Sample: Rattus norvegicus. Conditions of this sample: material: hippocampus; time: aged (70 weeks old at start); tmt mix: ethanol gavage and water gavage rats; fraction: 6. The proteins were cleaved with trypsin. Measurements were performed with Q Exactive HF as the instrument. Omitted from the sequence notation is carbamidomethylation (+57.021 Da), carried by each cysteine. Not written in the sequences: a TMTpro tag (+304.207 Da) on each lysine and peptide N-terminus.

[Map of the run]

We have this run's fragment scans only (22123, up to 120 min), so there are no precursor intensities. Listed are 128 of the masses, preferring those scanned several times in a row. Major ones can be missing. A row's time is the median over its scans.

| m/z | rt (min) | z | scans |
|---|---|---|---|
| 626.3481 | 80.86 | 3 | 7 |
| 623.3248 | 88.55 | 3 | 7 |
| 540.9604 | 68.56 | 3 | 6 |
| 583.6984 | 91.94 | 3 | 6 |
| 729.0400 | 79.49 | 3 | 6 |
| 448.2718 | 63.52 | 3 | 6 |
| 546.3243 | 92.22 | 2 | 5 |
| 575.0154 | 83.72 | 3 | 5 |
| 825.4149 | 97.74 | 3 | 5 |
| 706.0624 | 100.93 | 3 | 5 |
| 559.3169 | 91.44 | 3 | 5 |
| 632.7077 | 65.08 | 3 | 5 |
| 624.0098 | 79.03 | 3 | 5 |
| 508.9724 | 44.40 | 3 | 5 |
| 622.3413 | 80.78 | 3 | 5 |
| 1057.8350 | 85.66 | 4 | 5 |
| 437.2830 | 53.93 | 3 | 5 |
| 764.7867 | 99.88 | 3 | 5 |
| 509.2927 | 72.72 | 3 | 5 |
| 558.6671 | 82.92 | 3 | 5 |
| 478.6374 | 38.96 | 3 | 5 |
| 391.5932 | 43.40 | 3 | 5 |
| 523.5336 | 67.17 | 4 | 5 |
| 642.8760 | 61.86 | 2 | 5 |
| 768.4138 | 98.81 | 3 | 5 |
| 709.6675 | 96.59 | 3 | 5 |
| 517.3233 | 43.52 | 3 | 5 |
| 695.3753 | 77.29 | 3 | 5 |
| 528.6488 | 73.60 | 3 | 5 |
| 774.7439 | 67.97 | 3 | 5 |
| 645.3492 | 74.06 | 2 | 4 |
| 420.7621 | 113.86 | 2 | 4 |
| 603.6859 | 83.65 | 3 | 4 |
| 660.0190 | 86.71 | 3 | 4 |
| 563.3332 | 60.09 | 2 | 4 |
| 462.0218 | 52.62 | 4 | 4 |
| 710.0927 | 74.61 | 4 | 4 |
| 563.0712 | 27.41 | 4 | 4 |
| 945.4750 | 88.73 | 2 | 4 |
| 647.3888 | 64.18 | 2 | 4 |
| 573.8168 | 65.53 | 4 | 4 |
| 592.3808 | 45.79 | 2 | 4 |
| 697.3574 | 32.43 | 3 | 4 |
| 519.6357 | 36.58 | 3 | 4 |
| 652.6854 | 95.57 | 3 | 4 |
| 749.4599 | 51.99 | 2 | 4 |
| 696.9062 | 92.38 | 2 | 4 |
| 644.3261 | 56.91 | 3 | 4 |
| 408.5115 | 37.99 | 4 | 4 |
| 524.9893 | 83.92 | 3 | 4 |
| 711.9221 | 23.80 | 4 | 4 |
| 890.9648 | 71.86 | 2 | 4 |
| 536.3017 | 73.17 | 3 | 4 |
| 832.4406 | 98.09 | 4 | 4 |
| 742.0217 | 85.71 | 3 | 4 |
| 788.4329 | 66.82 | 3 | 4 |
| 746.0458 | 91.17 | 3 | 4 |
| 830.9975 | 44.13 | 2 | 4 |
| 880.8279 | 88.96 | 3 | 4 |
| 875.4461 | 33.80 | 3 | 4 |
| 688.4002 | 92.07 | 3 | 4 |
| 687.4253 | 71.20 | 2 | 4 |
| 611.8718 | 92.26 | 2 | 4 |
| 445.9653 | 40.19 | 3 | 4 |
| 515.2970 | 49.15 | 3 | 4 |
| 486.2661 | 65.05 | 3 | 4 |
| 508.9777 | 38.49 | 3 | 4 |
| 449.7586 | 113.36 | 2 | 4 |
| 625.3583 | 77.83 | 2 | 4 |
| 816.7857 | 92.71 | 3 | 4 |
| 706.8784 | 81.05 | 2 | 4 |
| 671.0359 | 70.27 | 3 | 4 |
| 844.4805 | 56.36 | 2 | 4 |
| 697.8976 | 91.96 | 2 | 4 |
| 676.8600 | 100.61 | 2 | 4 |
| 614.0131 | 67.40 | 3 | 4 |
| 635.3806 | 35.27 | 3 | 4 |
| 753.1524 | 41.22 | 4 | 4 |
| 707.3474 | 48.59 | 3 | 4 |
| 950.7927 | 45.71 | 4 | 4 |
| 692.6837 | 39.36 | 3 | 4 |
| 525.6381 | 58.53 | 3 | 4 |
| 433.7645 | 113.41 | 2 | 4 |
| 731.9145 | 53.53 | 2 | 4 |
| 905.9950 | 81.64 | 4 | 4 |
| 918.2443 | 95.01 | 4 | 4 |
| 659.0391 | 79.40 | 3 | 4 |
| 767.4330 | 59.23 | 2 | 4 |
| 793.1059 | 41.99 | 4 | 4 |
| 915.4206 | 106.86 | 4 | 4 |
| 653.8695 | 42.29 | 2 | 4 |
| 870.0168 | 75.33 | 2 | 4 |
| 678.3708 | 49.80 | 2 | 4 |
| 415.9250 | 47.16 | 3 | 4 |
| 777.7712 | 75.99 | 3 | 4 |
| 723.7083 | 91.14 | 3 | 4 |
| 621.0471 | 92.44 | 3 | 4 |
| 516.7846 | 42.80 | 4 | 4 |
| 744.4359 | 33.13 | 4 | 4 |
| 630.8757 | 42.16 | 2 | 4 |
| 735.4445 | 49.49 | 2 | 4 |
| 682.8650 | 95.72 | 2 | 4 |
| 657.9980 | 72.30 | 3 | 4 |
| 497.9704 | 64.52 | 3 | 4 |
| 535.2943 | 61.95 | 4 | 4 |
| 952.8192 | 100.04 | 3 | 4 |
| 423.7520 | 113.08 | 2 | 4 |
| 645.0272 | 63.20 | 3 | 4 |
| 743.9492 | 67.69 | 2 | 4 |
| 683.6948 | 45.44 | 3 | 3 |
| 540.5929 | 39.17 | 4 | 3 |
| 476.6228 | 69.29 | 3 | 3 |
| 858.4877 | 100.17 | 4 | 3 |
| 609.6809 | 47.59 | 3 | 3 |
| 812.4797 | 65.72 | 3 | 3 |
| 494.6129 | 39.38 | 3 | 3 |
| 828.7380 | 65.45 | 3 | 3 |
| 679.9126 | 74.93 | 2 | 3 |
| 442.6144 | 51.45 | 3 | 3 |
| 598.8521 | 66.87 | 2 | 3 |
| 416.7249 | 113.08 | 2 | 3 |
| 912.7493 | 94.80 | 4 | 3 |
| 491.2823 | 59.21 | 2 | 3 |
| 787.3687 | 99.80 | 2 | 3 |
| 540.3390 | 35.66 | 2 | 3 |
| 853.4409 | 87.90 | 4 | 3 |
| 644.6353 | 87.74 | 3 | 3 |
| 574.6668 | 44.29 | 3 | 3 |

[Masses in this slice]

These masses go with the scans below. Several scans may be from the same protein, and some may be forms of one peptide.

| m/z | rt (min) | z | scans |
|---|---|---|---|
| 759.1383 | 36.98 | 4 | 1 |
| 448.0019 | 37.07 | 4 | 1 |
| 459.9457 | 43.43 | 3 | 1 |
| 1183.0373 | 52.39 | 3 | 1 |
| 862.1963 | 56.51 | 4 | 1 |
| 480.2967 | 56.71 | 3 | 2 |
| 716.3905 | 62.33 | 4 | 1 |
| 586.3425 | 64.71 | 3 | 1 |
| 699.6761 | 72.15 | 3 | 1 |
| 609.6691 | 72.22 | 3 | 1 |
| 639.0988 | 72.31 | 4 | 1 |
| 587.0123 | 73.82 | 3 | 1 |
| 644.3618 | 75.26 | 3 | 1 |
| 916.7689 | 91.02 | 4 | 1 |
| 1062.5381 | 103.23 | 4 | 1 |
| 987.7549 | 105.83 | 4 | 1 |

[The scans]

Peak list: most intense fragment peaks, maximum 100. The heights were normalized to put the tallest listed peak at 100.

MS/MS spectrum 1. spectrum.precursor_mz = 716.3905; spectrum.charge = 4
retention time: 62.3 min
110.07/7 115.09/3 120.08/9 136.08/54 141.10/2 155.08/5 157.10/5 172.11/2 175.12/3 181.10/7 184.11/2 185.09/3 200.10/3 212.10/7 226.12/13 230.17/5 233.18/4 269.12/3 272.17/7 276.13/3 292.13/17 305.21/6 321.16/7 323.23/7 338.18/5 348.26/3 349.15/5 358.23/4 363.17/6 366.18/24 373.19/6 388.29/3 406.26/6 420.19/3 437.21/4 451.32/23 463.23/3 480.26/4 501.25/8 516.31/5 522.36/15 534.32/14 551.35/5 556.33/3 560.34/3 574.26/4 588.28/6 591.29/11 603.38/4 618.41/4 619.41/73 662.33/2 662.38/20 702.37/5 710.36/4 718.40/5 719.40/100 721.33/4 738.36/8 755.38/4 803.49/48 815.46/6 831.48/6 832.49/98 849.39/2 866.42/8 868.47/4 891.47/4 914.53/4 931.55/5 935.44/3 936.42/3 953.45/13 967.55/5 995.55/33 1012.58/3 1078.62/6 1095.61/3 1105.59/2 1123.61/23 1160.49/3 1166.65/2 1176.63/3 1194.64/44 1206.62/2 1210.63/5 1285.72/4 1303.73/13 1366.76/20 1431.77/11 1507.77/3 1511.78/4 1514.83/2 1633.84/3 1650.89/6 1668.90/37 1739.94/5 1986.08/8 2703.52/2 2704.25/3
Peak annotations: 120.08 -> imm. F, 136.08 -> imm. Y, 155.08 -> int(PG), 157.10 -> int(SP-CO), 172.11 -> int(QA-CO), 184.11 -> int(PN-CO), 185.09 -> int(SP), 200.10 -> int(QA), 212.10 -> int(PN), 226.12 -> int(PQ), 269.12 -> int(GPN), 276.13 -> int(QF), 292.13 -> int(YQ), 305.21 -> whole tag, 363.17 -> int(YQA), 366.18 -> int(PGPN), 373.19 -> int(PQF), 406.26 -> b(1), 437.21 -> int(PNPQ), 451.32 -> y(1), 463.23 -> int(PGPNP), 501.25 -> int(PQFQ), 516.31 -> b(2)-H2O, 522.36 -> y(2), 534.32 -> b(2), 588.28 -> int(PQFQS), 591.29 -> int(PGPNPQ), 619.41 -> y(3), 662.38 -> b(3), 702.37 -> b(4)-NH3, 719.40 -> b(4), 803.49 -> y(5), 815.46 -> b(5)-NH3, 832.49 -> b(5), 914.53 -> y(6)-NH3, 931.55 -> y(6), 967.55 -> a(6), 995.55 -> b(6), 1078.62 -> y(7), 1095.61 -> a(7), 1105.59 -> b(7)-H2O, 1123.61 -> b(7), 1166.65 -> a(8), 1176.63 -> b(8)-H2O, 1194.64 -> b(8), 1285.72 -> y(9)-H2O, 1303.73 -> y(9), 1431.77 -> precursor++, 1514.83 -> y(11), 1650.89 -> y(13)-H2O, 1668.90 -> y(13), 1739.94 -> y(14)
Best match: TQQGLYQAPGPNPQFQSPPAK [99%]
Protein: Breast cancer anti-estrogen resistance protein 1 (Bcar1, Q63767)

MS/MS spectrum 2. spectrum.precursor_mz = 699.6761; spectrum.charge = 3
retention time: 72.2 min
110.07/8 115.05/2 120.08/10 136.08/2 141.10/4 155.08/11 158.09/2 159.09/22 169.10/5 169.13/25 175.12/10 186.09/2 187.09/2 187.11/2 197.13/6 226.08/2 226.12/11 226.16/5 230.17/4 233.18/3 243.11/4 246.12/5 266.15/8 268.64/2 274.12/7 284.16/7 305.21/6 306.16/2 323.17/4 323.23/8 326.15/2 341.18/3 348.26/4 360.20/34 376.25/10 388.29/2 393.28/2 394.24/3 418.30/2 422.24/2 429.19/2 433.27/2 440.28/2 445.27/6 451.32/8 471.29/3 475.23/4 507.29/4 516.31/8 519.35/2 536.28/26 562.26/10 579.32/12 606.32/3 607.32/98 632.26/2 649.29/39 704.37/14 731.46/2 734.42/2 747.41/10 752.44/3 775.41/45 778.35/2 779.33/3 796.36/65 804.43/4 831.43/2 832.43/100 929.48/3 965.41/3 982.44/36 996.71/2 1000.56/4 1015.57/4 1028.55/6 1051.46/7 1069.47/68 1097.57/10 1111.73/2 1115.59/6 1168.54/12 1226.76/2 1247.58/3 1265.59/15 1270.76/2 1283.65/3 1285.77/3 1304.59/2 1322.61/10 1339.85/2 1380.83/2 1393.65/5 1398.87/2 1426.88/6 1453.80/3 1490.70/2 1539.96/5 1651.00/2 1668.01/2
Peak annotations: 120.08 -> imm. F, 141.10 -> int(AP-CO), 155.08 -> int(GP), 158.09 -> y(1)-NH3, 159.09 -> imm. W, 169.10 -> int(AP), 169.13 -> int(PV-CO), 175.12 -> y(1), 186.09 -> int(GQ), 187.11 -> int(VS), 197.13 -> int(PV), 226.12 -> int(PAG), 246.12 -> int(SW-CO), 266.15 -> int(PVS-H2O), 274.12 -> int(SW), 284.16 -> int(PVS), 305.21 -> whole tag, 323.17 -> int(PAGP), 341.18 -> int(GPVS), 348.26 -> a(1), 360.20 -> y(3), 376.25 -> b(1), 422.24 -> int(PAGPV), 475.23 -> y(4), 536.28 -> b(2), 562.26 -> y(5), 579.32 -> a(3), 607.32 -> b(3), 632.26 -> y(6)-NH3, 649.29 -> y(6), 704.37 -> b(4), 747.41 -> a(5), 775.41 -> b(5), 778.35 -> y(7)-H2O, 779.33 -> y(7)-NH3, 796.36 -> y(7), 804.43 -> a(6), 832.43 -> b(6), 929.48 -> b(7), 965.41 -> y(8)-NH3, 982.44 -> y(8), 1000.56 -> a(8), 1028.55 -> b(8), 1051.46 -> y(9)-H2O, 1069.47 -> y(9), 1097.57 -> b(9)-H2O, 1115.59 -> b(9), 1168.54 -> y(10), 1247.58 -> y(11)-H2O, 1265.59 -> y(11), 1283.65 -> b(10)-H2O, 1304.59 -> y(12)-H2O, 1322.61 -> y(12), 1393.65 -> y(13), 1490.70 -> y(14)
Best match: ACAPAGPVSWFSSDGQR [99%]
Protein: RUN domain-containing protein 3A (Rundc3a, A6HJI8)

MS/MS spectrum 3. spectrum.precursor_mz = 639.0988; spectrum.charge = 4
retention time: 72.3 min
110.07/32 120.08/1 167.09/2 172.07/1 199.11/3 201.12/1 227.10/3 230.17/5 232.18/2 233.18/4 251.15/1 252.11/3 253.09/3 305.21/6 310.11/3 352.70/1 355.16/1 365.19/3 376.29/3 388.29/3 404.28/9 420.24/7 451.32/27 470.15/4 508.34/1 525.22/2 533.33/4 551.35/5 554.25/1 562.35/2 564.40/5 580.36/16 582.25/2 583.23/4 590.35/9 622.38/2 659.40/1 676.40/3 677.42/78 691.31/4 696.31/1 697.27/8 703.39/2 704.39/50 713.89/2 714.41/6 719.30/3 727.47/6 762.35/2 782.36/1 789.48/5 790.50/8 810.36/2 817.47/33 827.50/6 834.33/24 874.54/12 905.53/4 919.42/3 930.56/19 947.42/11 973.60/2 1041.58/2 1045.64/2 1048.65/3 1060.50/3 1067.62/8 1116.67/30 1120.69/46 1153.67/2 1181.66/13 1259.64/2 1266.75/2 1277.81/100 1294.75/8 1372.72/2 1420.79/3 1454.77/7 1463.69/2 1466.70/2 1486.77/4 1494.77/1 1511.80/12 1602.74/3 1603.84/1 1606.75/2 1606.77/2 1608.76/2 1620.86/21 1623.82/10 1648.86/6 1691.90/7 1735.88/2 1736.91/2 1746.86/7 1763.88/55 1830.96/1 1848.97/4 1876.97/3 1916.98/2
Peak annotations: 110.07 -> imm. H, 172.07 -> int(GN), 199.11 -> int(PE-CO), 227.10 -> int(PE), 251.15 -> int(IH), 252.11 -> int(HN), 253.09 -> int(HD), 305.21 -> whole tag, 310.11 -> int(GHD), 365.19 -> int(IHN), 420.24 -> b(1), 451.32 -> y(1), 470.15 -> int(CGHD), 525.22 -> int(HNLC), 533.33 -> b(2), 562.35 -> a(3), 580.36 -> y(2), 590.35 -> b(3), 659.40 -> y(3)-H2O, 677.42 -> y(3), 704.39 -> b(4), 789.48 -> a(5), 790.50 -> y(4), 817.47 -> b(5), 905.53 -> y(5), 930.56 -> b(6), 1067.62 -> b(7), 1153.67 -> a(8), 1181.66 -> b(8), 1259.64 -> y(8), 1266.75 -> a(9), 1294.75 -> b(9), 1372.72 -> y(9), 1454.77 -> b(10), 1486.77 -> y(10), 1494.77 -> b(11)-NH3, 1511.80 -> b(11), 1620.86 -> a(12), 1623.82 -> y(11), 1648.86 -> b(12), 1735.88 -> a(13), 1736.91 -> y(12), 1746.86 -> b(13)-NH3, 1763.88 -> b(13), 1848.97 -> a(14), 1876.97 -> b(14)
Best match: DLGNIIHNLCGHDLPEK [99%]
Protein: Phosphoinositide 3-kinase regulatory subunit 4 (Pik3r4, P0C0R5)

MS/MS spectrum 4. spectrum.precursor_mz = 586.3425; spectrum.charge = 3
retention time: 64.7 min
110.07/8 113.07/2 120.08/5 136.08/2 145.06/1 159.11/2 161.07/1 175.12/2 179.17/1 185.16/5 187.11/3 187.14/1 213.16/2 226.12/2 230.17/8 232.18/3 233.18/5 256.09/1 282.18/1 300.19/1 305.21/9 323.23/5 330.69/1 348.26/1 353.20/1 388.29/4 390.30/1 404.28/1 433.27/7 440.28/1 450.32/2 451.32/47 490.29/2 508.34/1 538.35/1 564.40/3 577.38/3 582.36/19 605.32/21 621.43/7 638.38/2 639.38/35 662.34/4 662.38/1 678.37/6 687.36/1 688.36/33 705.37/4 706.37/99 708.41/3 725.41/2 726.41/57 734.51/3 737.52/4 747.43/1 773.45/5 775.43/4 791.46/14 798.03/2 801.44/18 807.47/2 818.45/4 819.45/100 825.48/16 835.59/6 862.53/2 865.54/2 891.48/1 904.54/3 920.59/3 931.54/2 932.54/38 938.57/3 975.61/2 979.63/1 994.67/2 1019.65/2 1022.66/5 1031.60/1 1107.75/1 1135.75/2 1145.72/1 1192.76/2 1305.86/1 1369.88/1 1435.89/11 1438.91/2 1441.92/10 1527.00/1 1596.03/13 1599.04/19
Peak annotations: 145.06 -> int(SG), 159.11 -> int(VS-CO), 185.16 -> int(LV-CO), 187.11 -> int(VS), 213.16 -> int(LV), 282.18 -> int(LVS-H2O), 300.19 -> int(LVS), 305.21 -> whole tag, 433.27 -> b(1), 451.32 -> y(1), 490.29 -> b(2), 582.36 -> y(2), 605.32 -> b(3), 639.38 -> y(3), 678.37 -> a(4), 688.36 -> b(4)-H2O, 706.37 -> b(4), 708.41 -> y(4)-H2O, 726.41 -> y(4), 791.46 -> a(5), 801.44 -> b(5)-H2O, 807.47 -> y(5)-H2O, 819.45 -> b(5), 825.48 -> y(5), 904.54 -> a(6), 932.54 -> b(6), 938.57 -> y(6), 1031.60 -> b(7)
Best match: QGDTILVSGMK [99%]
Protein: Nuclear pore membrane glycoprotein 210 (Nup210, P11654)

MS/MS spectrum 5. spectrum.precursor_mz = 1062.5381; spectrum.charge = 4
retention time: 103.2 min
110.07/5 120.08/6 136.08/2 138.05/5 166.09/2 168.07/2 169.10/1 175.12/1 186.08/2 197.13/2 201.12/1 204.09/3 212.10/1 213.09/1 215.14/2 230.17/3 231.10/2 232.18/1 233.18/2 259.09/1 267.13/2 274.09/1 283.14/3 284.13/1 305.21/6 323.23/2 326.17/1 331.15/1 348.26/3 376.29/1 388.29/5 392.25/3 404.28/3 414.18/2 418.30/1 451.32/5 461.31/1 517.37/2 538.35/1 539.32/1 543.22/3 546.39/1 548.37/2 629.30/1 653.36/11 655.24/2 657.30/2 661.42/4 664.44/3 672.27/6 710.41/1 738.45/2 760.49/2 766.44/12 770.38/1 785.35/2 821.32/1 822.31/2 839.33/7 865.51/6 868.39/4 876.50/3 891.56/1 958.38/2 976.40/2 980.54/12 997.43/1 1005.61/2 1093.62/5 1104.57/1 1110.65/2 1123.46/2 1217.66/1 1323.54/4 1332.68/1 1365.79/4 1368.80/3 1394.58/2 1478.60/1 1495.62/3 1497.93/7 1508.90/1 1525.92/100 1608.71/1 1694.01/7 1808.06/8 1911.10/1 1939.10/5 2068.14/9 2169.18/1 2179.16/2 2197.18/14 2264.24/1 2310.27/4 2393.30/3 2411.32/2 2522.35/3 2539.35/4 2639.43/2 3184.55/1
Peak annotations: 110.07 -> imm. H, 120.08 -> imm. F, 166.09 -> y(1), 169.10 -> int(PA), 197.13 -> int(LT-H2O), 212.10 -> int(PN), 213.09 -> int(TE-H2O), 215.14 -> int(LT), 231.10 -> int(TE), 259.09 -> int(EE), 267.13 -> y(2), 283.14 -> int(PAN), 305.21 -> whole tag, 392.25 -> b(1), 414.18 -> int(EFH), 539.32 -> b(2), 543.22 -> int(PANME), 546.39 -> int(IK), 653.36 -> b(3), 661.42 -> int(DIK), 672.27 -> int(PANMEE), 738.45 -> a(4), 760.49 -> int(VDIK), 766.44 -> b(4), 821.32 -> y(7)-H2O, 822.31 -> y(7)-NH3, 839.33 -> y(7), 865.51 -> b(5), 958.38 -> y(8)-H2O, 976.40 -> y(8), 980.54 -> b(6), 1093.62 -> b(7), 1123.46 -> y(9), 1323.54 -> y(11), 1394.58 -> y(12), 1478.60 -> y(13)-NH3, 1495.62 -> y(13), 1497.93 -> a(8), 1508.90 -> b(8)-NH3, 1525.92 -> b(8), 1608.71 -> y(14), 1694.01 -> b(10), 1808.06 -> b(11), 1911.10 -> a(12), 1939.10 -> b(12), 2068.14 -> b(13), 2169.18 -> a(14), 2179.16 -> b(14)-H2O, 2197.18 -> b(14), 2310.27 -> b(15), 2393.30 -> b(16)-H2O, 2411.32 -> b(16), 2522.35 -> b(17)-H2O, 2639.43 -> b(18)
Best match: SFNIVDIKPANMEELTEVITAAEFHPNSCNTF [99%]
Protein: Serine/threonine-protein phosphatase 2A 55 kDa regulatory subunit B alpha isoform (Ppp2r2a, P36876)

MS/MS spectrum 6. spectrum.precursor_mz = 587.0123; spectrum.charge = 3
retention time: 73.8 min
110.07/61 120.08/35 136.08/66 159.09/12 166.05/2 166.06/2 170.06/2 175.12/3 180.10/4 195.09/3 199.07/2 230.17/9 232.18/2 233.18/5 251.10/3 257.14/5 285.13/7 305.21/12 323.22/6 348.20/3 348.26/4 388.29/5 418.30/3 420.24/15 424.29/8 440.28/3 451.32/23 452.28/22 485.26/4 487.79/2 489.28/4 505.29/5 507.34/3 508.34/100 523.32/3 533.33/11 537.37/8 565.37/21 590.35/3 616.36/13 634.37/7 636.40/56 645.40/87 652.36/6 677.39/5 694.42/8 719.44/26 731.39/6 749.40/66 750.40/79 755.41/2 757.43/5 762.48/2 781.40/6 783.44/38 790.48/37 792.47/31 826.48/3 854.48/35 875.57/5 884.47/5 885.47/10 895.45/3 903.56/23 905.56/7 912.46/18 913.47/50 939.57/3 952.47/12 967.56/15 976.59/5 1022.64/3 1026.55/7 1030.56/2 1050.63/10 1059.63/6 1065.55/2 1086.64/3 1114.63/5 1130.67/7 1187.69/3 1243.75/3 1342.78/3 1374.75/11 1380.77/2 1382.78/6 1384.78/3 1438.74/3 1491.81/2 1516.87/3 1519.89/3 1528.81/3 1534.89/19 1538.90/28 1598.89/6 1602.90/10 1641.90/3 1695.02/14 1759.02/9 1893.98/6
Peak annotations: 110.07 -> imm. H, 120.08 -> imm. F, 195.09 -> int(HG), 257.14 -> int(FH-CO), 285.13 -> int(FH), 305.21 -> whole tag, 424.29 -> a(1), 451.32 -> y(1), 452.28 -> b(1), 508.34 -> y(2), 537.37 -> a(2), 565.37 -> b(2), 636.40 -> b(3), 645.40 -> y(3), 719.44 -> b(4)-CH4SO, 783.44 -> b(4), 790.48 -> b(5)-CH4SO, 792.47 -> y(4), 826.48 -> a(5), 854.48 -> b(5), 903.56 -> b(6)-CH4SO, 905.56 -> y(5), 939.57 -> a(6), 967.56 -> b(6), 976.59 -> y(6), 1050.63 -> b(7)-CH4SO, 1059.63 -> y(7)-CH4SO, 1086.64 -> a(7), 1114.63 -> b(7), 1130.67 -> y(8)-CH4SO, 1187.69 -> b(8)-CH4SO, 1243.75 -> y(9)-CH4SO, 1759.02 -> precursor
Best match: FIAM(+15.99)ALFHGK [99%]
Protein: E3 ubiquitin-protein ligase (Itch, A0A0G2K9T1)

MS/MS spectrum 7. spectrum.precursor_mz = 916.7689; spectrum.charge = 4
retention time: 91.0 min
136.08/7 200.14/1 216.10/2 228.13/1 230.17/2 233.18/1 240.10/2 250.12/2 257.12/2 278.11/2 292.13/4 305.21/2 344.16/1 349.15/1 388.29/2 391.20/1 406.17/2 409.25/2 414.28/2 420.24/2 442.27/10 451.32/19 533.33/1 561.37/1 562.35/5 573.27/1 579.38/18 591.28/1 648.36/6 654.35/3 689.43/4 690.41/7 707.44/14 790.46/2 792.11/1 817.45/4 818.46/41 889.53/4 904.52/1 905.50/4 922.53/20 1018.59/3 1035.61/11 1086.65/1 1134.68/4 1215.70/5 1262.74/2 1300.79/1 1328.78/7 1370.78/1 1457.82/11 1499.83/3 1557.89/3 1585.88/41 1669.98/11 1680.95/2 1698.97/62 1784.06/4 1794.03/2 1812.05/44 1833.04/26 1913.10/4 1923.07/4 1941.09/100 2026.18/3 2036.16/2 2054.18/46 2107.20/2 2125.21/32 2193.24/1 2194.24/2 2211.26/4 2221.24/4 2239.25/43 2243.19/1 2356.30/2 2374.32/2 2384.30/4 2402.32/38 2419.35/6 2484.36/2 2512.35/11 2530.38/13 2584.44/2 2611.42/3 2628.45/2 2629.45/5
Peak annotations: 136.08 -> imm. Y, 200.14 -> int(QV-CO), 216.10 -> int(SQ), 228.13 -> int(QV), 250.12 -> int(NY-CO), 257.12 -> int(QQ), 278.11 -> int(NY), 292.13 -> int(YQ), 305.21 -> whole tag, 344.16 -> int(SQQ), 349.15 -> int(ANY), 391.20 -> int(YQV), 406.17 -> int(NYQ), 414.28 -> a(1), 442.27 -> b(1), 451.32 -> y(1), 561.37 -> y(2)-H2O, 562.35 -> y(2)-NH3, 579.38 -> y(2), 654.35 -> b(3), 689.43 -> y(3)-H2O, 690.41 -> y(3)-NH3, 707.44 -> y(3), 790.46 -> int(DKEI), 904.52 -> y(5)-H2O, 905.50 -> y(5)-NH3, 922.53 -> y(5), 1018.59 -> y(6)-NH3, 1035.61 -> y(6), 1086.65 -> b(4), 1134.68 -> y(7), 1215.70 -> b(5), 1262.74 -> y(8), 1300.79 -> a(6), 1328.78 -> b(6), 1457.82 -> b(7), 1557.89 -> a(8), 1585.88 -> b(8), 1680.95 -> b(9)-H2O, 1698.97 -> b(9), 1784.06 -> a(10), 1794.03 -> b(10)-H2O, 1812.05 -> b(10), 1913.10 -> a(11), 1923.07 -> b(11)-H2O, 1941.09 -> b(11), 2026.18 -> a(12), 2036.16 -> b(12)-H2O, 2054.18 -> b(12), 2107.20 -> b(13)-H2O, 2125.21 -> b(13), 2211.26 -> a(14), 2221.24 -> b(14)-H2O, 2239.25 -> b(14), 2374.32 -> a(15), 2384.30 -> b(15)-H2O, 2402.32 -> b(15), 2512.35 -> b(16)-H2O, 2530.38 -> b(16), 2611.42 -> b(17)-H2O, 2629.45 -> b(17)
Best match: HPDKEIEQLIELANYQVLSQQQK [99%]
Protein: Sodium/calcium exchanger 1 (Slc8a1, Q01728)

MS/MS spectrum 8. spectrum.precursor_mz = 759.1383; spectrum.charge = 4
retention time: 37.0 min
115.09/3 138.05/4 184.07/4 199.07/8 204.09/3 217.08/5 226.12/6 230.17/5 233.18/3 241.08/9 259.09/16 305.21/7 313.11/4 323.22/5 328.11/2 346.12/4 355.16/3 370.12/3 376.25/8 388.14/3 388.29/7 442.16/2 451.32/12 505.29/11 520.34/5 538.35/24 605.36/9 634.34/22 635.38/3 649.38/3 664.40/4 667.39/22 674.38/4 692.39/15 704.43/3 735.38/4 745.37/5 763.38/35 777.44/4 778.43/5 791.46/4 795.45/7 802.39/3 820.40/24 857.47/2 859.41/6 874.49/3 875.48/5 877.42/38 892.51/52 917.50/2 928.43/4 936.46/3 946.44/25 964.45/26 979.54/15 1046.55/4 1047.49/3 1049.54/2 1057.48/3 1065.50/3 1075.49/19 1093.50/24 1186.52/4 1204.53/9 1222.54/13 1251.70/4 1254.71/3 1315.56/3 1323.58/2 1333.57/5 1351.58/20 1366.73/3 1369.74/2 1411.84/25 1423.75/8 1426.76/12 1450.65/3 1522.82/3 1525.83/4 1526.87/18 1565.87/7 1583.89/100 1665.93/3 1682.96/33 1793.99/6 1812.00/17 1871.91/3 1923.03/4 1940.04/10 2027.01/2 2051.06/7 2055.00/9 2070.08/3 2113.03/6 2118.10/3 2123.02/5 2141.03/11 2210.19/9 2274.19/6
Peak annotations: 199.07 -> int(SE-H2O), 217.08 -> int(SE), 226.12 -> int(PQ), 241.08 -> int(EE-H2O), 259.09 -> int(EE), 305.21 -> whole tag, 328.11 -> int(SEE-H2O), 346.12 -> int(SEE), 355.16 -> int(PQE), 370.12 -> int(EEE-H2O), 376.25 -> b(1), 388.14 -> int(EEE), 451.32 -> y(1), 505.29 -> b(2), 520.34 -> y(2)-H2O, 538.35 -> y(2), 605.36 -> int(GDK), 634.34 -> b(3), 649.38 -> y(3)-H2O, 667.39 -> y(3), 692.39 -> int(GDKS), 704.43 -> int(VGDK), 735.38 -> a(4), 745.37 -> b(4)-H2O, 763.38 -> b(4), 777.44 -> y(4)-H2O, 778.43 -> y(4)-NH3, 795.45 -> y(4), 802.39 -> b(5)-H2O, 820.40 -> b(5), 859.41 -> b(6)-H2O, 874.49 -> y(5)-H2O, 875.48 -> y(5)-NH3, 877.42 -> b(6), 892.51 -> y(5), 936.46 -> a(7), 946.44 -> b(7)-H2O, 964.45 -> b(7), 979.54 -> y(6), 1065.50 -> a(8), 1075.49 -> b(8)-H2O, 1093.50 -> b(8), 1204.53 -> b(9)-H2O, 1222.54 -> b(9), 1323.58 -> a(10), 1333.57 -> b(10)-H2O, 1351.58 -> b(10), 1411.84 -> y(7), 1450.65 -> b(11), 1526.87 -> y(8), 1565.87 -> y(9)-H2O, 1583.89 -> y(9), 1665.93 -> y(10)-NH3, 1682.96 -> y(10), 1793.99 -> y(11)-H2O, 1812.00 -> y(11), 1923.03 -> y(12)-H2O, 2027.01 -> a(14), 2055.00 -> b(14), 2070.08 -> y(13)
Best match: AEEEGGSEEEVGDKSPQESK [99%]
Protein: Neurofilament medium polypeptide (Nefm, P12839)

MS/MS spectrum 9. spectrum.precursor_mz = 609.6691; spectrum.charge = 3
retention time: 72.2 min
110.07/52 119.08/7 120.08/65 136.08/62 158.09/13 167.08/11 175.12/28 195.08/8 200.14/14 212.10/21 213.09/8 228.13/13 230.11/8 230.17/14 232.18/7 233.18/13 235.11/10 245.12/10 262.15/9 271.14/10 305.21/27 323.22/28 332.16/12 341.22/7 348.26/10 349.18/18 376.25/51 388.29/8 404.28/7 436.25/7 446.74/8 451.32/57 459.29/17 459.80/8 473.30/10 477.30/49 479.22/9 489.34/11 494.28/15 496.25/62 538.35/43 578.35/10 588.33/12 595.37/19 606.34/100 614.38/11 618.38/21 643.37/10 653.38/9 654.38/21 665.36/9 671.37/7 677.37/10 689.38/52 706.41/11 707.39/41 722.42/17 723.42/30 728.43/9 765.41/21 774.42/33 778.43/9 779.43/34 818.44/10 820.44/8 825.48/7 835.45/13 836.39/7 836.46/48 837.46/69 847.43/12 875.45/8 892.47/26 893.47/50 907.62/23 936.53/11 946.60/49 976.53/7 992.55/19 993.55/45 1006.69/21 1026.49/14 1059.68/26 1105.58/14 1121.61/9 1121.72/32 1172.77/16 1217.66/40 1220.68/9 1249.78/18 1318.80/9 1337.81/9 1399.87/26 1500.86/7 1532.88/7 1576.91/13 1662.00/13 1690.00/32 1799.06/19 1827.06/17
Peak annotations: 120.08 -> imm. F, 158.09 -> y(1)-NH3, 175.12 -> y(1), 245.12 -> y(2)-NH3, 262.15 -> y(2), 271.14 -> int(GVN), 305.21 -> whole tag, 332.16 -> y(3)-NH3, 341.22 -> int(NLL), 348.26 -> a(1), 349.18 -> y(3), 376.25 -> b(1), 459.29 -> b(2)-H2O, 477.30 -> b(2), 479.22 -> y(4)-NH3, 496.25 -> y(4), 578.35 -> a(3), 588.33 -> b(3)-H2O, 606.34 -> b(3), 689.38 -> b(4)-H2O, 707.39 -> b(4), 722.42 -> y(6), 835.45 -> b(5), 836.46 -> y(7), 875.45 -> b(6)-NH3, 892.47 -> b(6), 992.55 -> y(9), 1105.58 -> b(8)
Best match: ATETQGVNLLFSSR [99%]
Protein: Complement C4 (C4, P08649)

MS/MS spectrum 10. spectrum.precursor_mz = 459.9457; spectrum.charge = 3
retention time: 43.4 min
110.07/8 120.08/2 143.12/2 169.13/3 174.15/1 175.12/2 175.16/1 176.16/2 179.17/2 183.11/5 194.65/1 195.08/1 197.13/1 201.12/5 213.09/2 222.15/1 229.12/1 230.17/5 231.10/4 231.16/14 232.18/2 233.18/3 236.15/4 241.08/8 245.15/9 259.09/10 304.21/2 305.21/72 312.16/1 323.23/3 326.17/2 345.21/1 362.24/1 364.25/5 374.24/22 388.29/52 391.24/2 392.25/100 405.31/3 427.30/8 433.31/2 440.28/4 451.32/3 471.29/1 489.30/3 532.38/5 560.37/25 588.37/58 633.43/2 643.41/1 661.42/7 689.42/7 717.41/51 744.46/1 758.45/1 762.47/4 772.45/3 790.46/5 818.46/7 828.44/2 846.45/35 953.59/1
Peak annotations: none made
Best match: no confident match

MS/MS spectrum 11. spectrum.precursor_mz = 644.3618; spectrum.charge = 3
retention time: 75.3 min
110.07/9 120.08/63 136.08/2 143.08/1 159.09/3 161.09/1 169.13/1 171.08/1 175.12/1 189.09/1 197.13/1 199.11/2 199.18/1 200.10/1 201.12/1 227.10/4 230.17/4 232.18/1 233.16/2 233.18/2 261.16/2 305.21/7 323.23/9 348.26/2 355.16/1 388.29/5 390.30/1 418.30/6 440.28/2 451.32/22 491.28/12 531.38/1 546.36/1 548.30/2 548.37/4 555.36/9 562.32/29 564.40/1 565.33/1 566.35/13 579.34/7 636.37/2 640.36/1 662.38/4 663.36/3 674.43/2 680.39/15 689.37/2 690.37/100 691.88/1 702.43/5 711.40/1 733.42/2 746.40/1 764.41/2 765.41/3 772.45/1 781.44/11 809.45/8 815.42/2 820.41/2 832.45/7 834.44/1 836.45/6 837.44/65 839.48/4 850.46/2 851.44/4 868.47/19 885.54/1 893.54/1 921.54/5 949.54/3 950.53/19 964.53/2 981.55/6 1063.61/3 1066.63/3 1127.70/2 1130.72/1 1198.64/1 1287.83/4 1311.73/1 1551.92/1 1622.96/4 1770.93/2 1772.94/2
Peak annotations: 120.08 -> imm. F, 143.08 -> int(AA), 161.09 -> int(ST-CO), 171.08 -> int(ST-H2O), 189.09 -> int(ST), 200.10 -> int(AQ), 201.12 -> int(LS), 233.16 -> int(FL-CO), 261.16 -> int(FL), 305.21 -> whole tag, 451.32 -> y(1), 491.28 -> b(2), 562.32 -> b(3), 566.35 -> y(2), 662.38 -> y(3)-H2O, 663.36 -> y(3)-NH3, 680.39 -> y(3), 690.37 -> b(4), 764.41 -> y(4)-NH3, 781.44 -> y(4), 809.45 -> a(5), 820.41 -> b(5)-NH3, 837.44 -> b(5), 850.46 -> y(5)-H2O, 851.44 -> y(5)-NH3, 868.47 -> y(5), 950.53 -> b(6), 964.53 -> y(6)-NH3, 981.55 -> y(6), 1063.61 -> b(7)
Best match: N(+0.98)AAQFLLSTNDK [95%]
Protein: Serine/threonine-protein phosphatase 2A 55 kDa regulatory subunit B alpha isoform (Ppp2r2a, P36876)

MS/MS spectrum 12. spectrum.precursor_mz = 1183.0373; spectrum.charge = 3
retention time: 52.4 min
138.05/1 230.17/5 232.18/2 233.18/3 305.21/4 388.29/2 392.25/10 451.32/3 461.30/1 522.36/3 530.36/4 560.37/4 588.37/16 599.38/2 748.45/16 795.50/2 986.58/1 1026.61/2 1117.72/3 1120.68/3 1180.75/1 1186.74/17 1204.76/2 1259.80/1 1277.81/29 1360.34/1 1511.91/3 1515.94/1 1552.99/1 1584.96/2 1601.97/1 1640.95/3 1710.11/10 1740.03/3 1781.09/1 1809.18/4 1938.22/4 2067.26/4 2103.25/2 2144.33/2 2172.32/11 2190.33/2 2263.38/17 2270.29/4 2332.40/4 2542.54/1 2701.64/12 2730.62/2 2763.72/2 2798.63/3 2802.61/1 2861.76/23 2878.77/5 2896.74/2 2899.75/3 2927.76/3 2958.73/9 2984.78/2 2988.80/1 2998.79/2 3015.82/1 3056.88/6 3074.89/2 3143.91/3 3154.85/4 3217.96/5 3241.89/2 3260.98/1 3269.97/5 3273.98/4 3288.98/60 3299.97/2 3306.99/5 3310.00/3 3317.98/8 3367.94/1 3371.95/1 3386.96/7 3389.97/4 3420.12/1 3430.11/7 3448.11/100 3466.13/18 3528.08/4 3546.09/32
Peak annotations: 305.21 -> whole tag, 392.25 -> b(1), 451.32 -> y(1), 461.30 -> a(2), 522.36 -> y(2), 560.37 -> a(3), 588.37 -> b(3), 748.45 -> y(4), 986.58 -> int(PVEEVK), 1117.72 -> b(5), 1180.75 -> y(5), 1186.74 -> b(6)-H3PO4, 1259.80 -> y(6)-H2O, 1277.81 -> y(6), 1511.91 -> b(9)-H3PO4, 1640.95 -> b(10)-H3PO4, 1710.11 -> y(7), 1740.03 -> b(11)-H3PO4, 1809.18 -> y(8), 1938.22 -> y(9), 2067.26 -> y(10), 2172.32 -> b(12)-H3PO4, 2263.38 -> y(12), 2270.29 -> b(12), 2332.40 -> y(13)-H3PO4, 2861.76 -> y(15)-H3PO4, 2927.76 -> b(16)-H3PO4, 2998.79 -> b(17)-H3PO4
Best match: SPVPKS(+79.97)PVEEVKPKPEAK [98%]
Protein: Neurofilament medium polypeptide (Nefm, P12839)

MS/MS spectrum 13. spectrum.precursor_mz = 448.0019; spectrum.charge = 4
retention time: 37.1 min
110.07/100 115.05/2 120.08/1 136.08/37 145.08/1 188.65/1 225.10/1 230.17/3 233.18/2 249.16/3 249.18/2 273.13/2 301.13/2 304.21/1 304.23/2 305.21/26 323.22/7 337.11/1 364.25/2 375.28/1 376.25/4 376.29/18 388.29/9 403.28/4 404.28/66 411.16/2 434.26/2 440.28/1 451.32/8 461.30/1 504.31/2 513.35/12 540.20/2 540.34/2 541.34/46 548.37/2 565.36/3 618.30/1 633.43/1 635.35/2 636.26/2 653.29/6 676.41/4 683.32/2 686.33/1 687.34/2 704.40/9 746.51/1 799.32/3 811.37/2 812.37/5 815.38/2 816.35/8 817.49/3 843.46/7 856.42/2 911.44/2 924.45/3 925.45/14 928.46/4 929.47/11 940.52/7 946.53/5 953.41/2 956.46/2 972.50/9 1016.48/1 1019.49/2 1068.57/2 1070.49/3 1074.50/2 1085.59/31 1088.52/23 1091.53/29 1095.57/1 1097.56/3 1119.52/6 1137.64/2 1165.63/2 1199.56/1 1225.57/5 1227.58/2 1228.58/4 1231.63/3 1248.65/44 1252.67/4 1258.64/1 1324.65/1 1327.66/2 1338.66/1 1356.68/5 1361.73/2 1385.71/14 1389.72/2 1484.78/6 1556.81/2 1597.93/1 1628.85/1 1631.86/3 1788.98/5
Peak annotations: none made
Best match: no confident match

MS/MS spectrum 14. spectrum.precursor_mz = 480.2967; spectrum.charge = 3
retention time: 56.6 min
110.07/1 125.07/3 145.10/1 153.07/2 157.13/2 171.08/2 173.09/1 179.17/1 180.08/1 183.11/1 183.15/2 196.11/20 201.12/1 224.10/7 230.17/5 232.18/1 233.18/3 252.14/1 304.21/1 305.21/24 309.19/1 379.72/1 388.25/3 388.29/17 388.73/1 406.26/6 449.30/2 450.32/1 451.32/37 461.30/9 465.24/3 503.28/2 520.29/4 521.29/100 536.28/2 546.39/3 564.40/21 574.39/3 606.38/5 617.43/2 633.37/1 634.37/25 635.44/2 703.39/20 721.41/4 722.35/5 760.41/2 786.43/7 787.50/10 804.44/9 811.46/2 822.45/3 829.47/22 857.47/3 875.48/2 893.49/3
Peak annotations: none made
Best match: no reliable match

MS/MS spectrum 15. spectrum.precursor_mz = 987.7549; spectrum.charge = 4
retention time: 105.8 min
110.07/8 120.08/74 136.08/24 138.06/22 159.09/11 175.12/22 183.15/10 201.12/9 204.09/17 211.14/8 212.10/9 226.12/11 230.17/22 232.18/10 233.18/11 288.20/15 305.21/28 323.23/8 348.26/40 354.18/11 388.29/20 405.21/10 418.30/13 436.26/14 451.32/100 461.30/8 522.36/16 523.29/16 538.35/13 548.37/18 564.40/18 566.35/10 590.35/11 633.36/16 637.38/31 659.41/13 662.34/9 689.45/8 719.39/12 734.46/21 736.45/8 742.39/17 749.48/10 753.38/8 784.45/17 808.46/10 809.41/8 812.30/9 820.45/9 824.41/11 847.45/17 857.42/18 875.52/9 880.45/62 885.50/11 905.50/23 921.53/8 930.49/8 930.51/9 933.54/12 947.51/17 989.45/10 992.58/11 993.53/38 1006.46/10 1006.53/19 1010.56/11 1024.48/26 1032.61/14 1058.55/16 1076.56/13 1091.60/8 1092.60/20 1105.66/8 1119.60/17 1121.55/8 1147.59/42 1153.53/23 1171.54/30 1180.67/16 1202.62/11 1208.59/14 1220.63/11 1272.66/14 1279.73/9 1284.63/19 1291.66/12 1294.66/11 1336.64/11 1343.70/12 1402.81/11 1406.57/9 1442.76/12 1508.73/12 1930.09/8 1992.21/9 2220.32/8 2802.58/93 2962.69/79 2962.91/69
Peak annotations: 120.08 -> imm. F, 136.08 -> imm. Y, 305.21 -> whole tag, 354.18 -> int(PQQ), 405.21 -> int(QYL), 451.32 -> y(1), 461.30 -> b(2), 522.36 -> y(2), 590.35 -> b(3), 637.38 -> y(3), 719.39 -> b(4), 784.45 -> y(4), 847.45 -> b(5), 930.49 -> b(6)-H2O, 947.51 -> y(5), 1058.55 -> b(7)-H2O, 1076.56 -> b(7), 1119.60 -> a(8), 1147.59 -> b(8), 1294.66 -> b(9)
Best match: GVEEQTQAFFEGFNEILPQQYLQYFDAK [90%]
Protein: E3 ubiquitin-protein ligase (Itch, A0A0G2K9T1)

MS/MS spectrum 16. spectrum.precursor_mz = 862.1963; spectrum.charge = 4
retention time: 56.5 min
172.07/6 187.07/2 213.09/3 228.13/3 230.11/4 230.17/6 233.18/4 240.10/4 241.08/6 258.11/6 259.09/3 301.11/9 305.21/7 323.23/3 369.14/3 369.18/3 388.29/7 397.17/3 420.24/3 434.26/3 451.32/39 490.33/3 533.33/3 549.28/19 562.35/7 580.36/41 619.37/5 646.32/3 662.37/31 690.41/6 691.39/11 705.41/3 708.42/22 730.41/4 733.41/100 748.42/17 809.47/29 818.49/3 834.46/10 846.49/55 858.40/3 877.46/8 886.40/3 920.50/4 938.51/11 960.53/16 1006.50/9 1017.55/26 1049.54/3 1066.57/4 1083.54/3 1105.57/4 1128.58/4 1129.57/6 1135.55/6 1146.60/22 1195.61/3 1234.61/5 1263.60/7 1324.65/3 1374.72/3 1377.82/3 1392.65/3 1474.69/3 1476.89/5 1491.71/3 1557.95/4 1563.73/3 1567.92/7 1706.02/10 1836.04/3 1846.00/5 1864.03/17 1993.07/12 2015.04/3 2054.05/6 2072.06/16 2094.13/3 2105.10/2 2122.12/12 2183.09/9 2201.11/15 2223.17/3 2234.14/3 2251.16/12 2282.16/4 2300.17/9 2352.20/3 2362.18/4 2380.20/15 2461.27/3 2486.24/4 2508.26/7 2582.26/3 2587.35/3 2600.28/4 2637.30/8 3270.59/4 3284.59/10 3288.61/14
Peak annotations: 172.07 -> int(NG), 187.07 -> int(GE), 228.13 -> int(IN), 230.11 -> int(TQ), 240.10 -> int(EQ-H2O), 241.08 -> int(EE-H2O), 258.11 -> int(EQ), 259.09 -> int(EE), 301.11 -> int(NGE), 305.21 -> whole tag, 434.26 -> b(1), 451.32 -> y(1), 490.33 -> int(GK), 549.28 -> b(2), 562.35 -> y(2)-H2O, 580.36 -> y(2), 619.37 -> int(EGK), 662.37 -> b(3), 690.41 -> y(3)-H2O, 691.39 -> y(3)-NH3, 705.41 -> a(4), 708.42 -> y(3), 733.41 -> b(4), 748.42 -> int(EGKE), 809.47 -> y(4), 818.49 -> a(5), 846.49 -> b(5), 920.50 -> y(5)-H2O, 938.51 -> y(5), 960.53 -> b(6), 1017.55 -> b(7), 1049.54 -> y(6)-NH3, 1066.57 -> y(6), 1128.58 -> b(8)-H2O, 1129.57 -> b(8)-NH3, 1146.60 -> b(8), 1195.61 -> y(7), 1234.61 -> y(16)-H2O++, 1324.65 -> y(8), 1836.04 -> a(12), 1846.00 -> b(12)-H2O, 1864.03 -> b(12), 1993.07 -> b(13), 2015.04 -> y(11), 2054.05 -> y(12)-H2O, 2072.06 -> y(12), 2094.13 -> a(14), 2105.10 -> b(14)-NH3, 2122.12 -> b(14), 2183.09 -> y(13)-H2O, 2201.11 -> y(13), 2223.17 -> a(15), 2234.14 -> b(15)-NH3, 2251.16 -> b(15), 2282.16 -> y(14)-H2O, 2300.17 -> y(14), 2352.20 -> a(16), 2362.18 -> b(16)-H2O, 2380.20 -> b(16), 2486.24 -> y(16), 2508.26 -> b(17), 2582.26 -> y(17)-H2O, 2600.28 -> y(17), 2637.30 -> b(18)
Best match: EDIAINGEVEGKEEEEQETQEK [99%]
Protein: Neurofilament medium polypeptide (Nefm, P12839)

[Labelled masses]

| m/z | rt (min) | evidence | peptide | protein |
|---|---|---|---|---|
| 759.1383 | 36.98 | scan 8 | AEEEGGSEEEVGDKSPQESK | Nefm |
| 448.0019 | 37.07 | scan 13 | unknown | - |
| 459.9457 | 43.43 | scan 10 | unknown | - |
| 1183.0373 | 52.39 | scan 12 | SPVPKS(+79.97)PVEEVKPKPEAK | Nefm |
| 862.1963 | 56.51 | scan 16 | EDIAINGEVEGKEEEEQETQEK | Nefm |
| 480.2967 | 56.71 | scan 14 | unknown | - |
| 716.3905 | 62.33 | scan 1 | TQQGLYQAPGPNPQFQSPPAK | Bcar1 |
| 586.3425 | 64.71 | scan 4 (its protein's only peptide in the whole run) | QGDTILVSGMK | Nup210 (rests on one peptide) |
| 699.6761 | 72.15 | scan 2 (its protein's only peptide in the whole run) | ACAPAGPVSWFSSDGQR | Rundc3a (rests on one peptide) |
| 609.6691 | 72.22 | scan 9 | ATETQGVNLLFSSR | C4 |
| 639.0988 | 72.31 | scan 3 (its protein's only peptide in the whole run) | DLGNIIHNLCGHDLPEK | Pik3r4 (rests on one peptide) |
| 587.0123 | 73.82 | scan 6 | FIAM(+15.99)ALFHGK | Itch |
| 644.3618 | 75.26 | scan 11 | N(+0.98)AAQFLLSTNDK | Ppp2r2a |
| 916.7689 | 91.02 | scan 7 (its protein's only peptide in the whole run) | HPDKEIEQLIELANYQVLSQQQK | Slc8a1 (rests on one peptide) |
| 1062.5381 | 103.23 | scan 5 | SFNIVDIKPANMEELTEVITAAEFHPNSCNTF | Ppp2r2a |
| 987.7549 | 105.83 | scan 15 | GVEEQTQAFFEGFNEILPQQYLQYFDAK | Itch |

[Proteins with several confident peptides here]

- Scans 5 and 11: 2 peptides of Serine/threonine-protein phosphatase 2A 55 kDa regulatory subunit B alpha isoform (Ppp2r2a, P36876). These scans cover residues 106-117 and 211-242 of its 447 residues.
- Scans 6 and 15: 2 peptides of E3 ubiquitin-protein ligase (Itch, A0A0G2K9T1). These scans cover residues 605-614 and 710-737 of its 864 residues.
- Scans 8, 12 and 16: 3 peptides of Neurofilament medium polypeptide (Nefm, P12839). These scans cover residues 604-621, 707-726 and 728-749 of its 846 residues.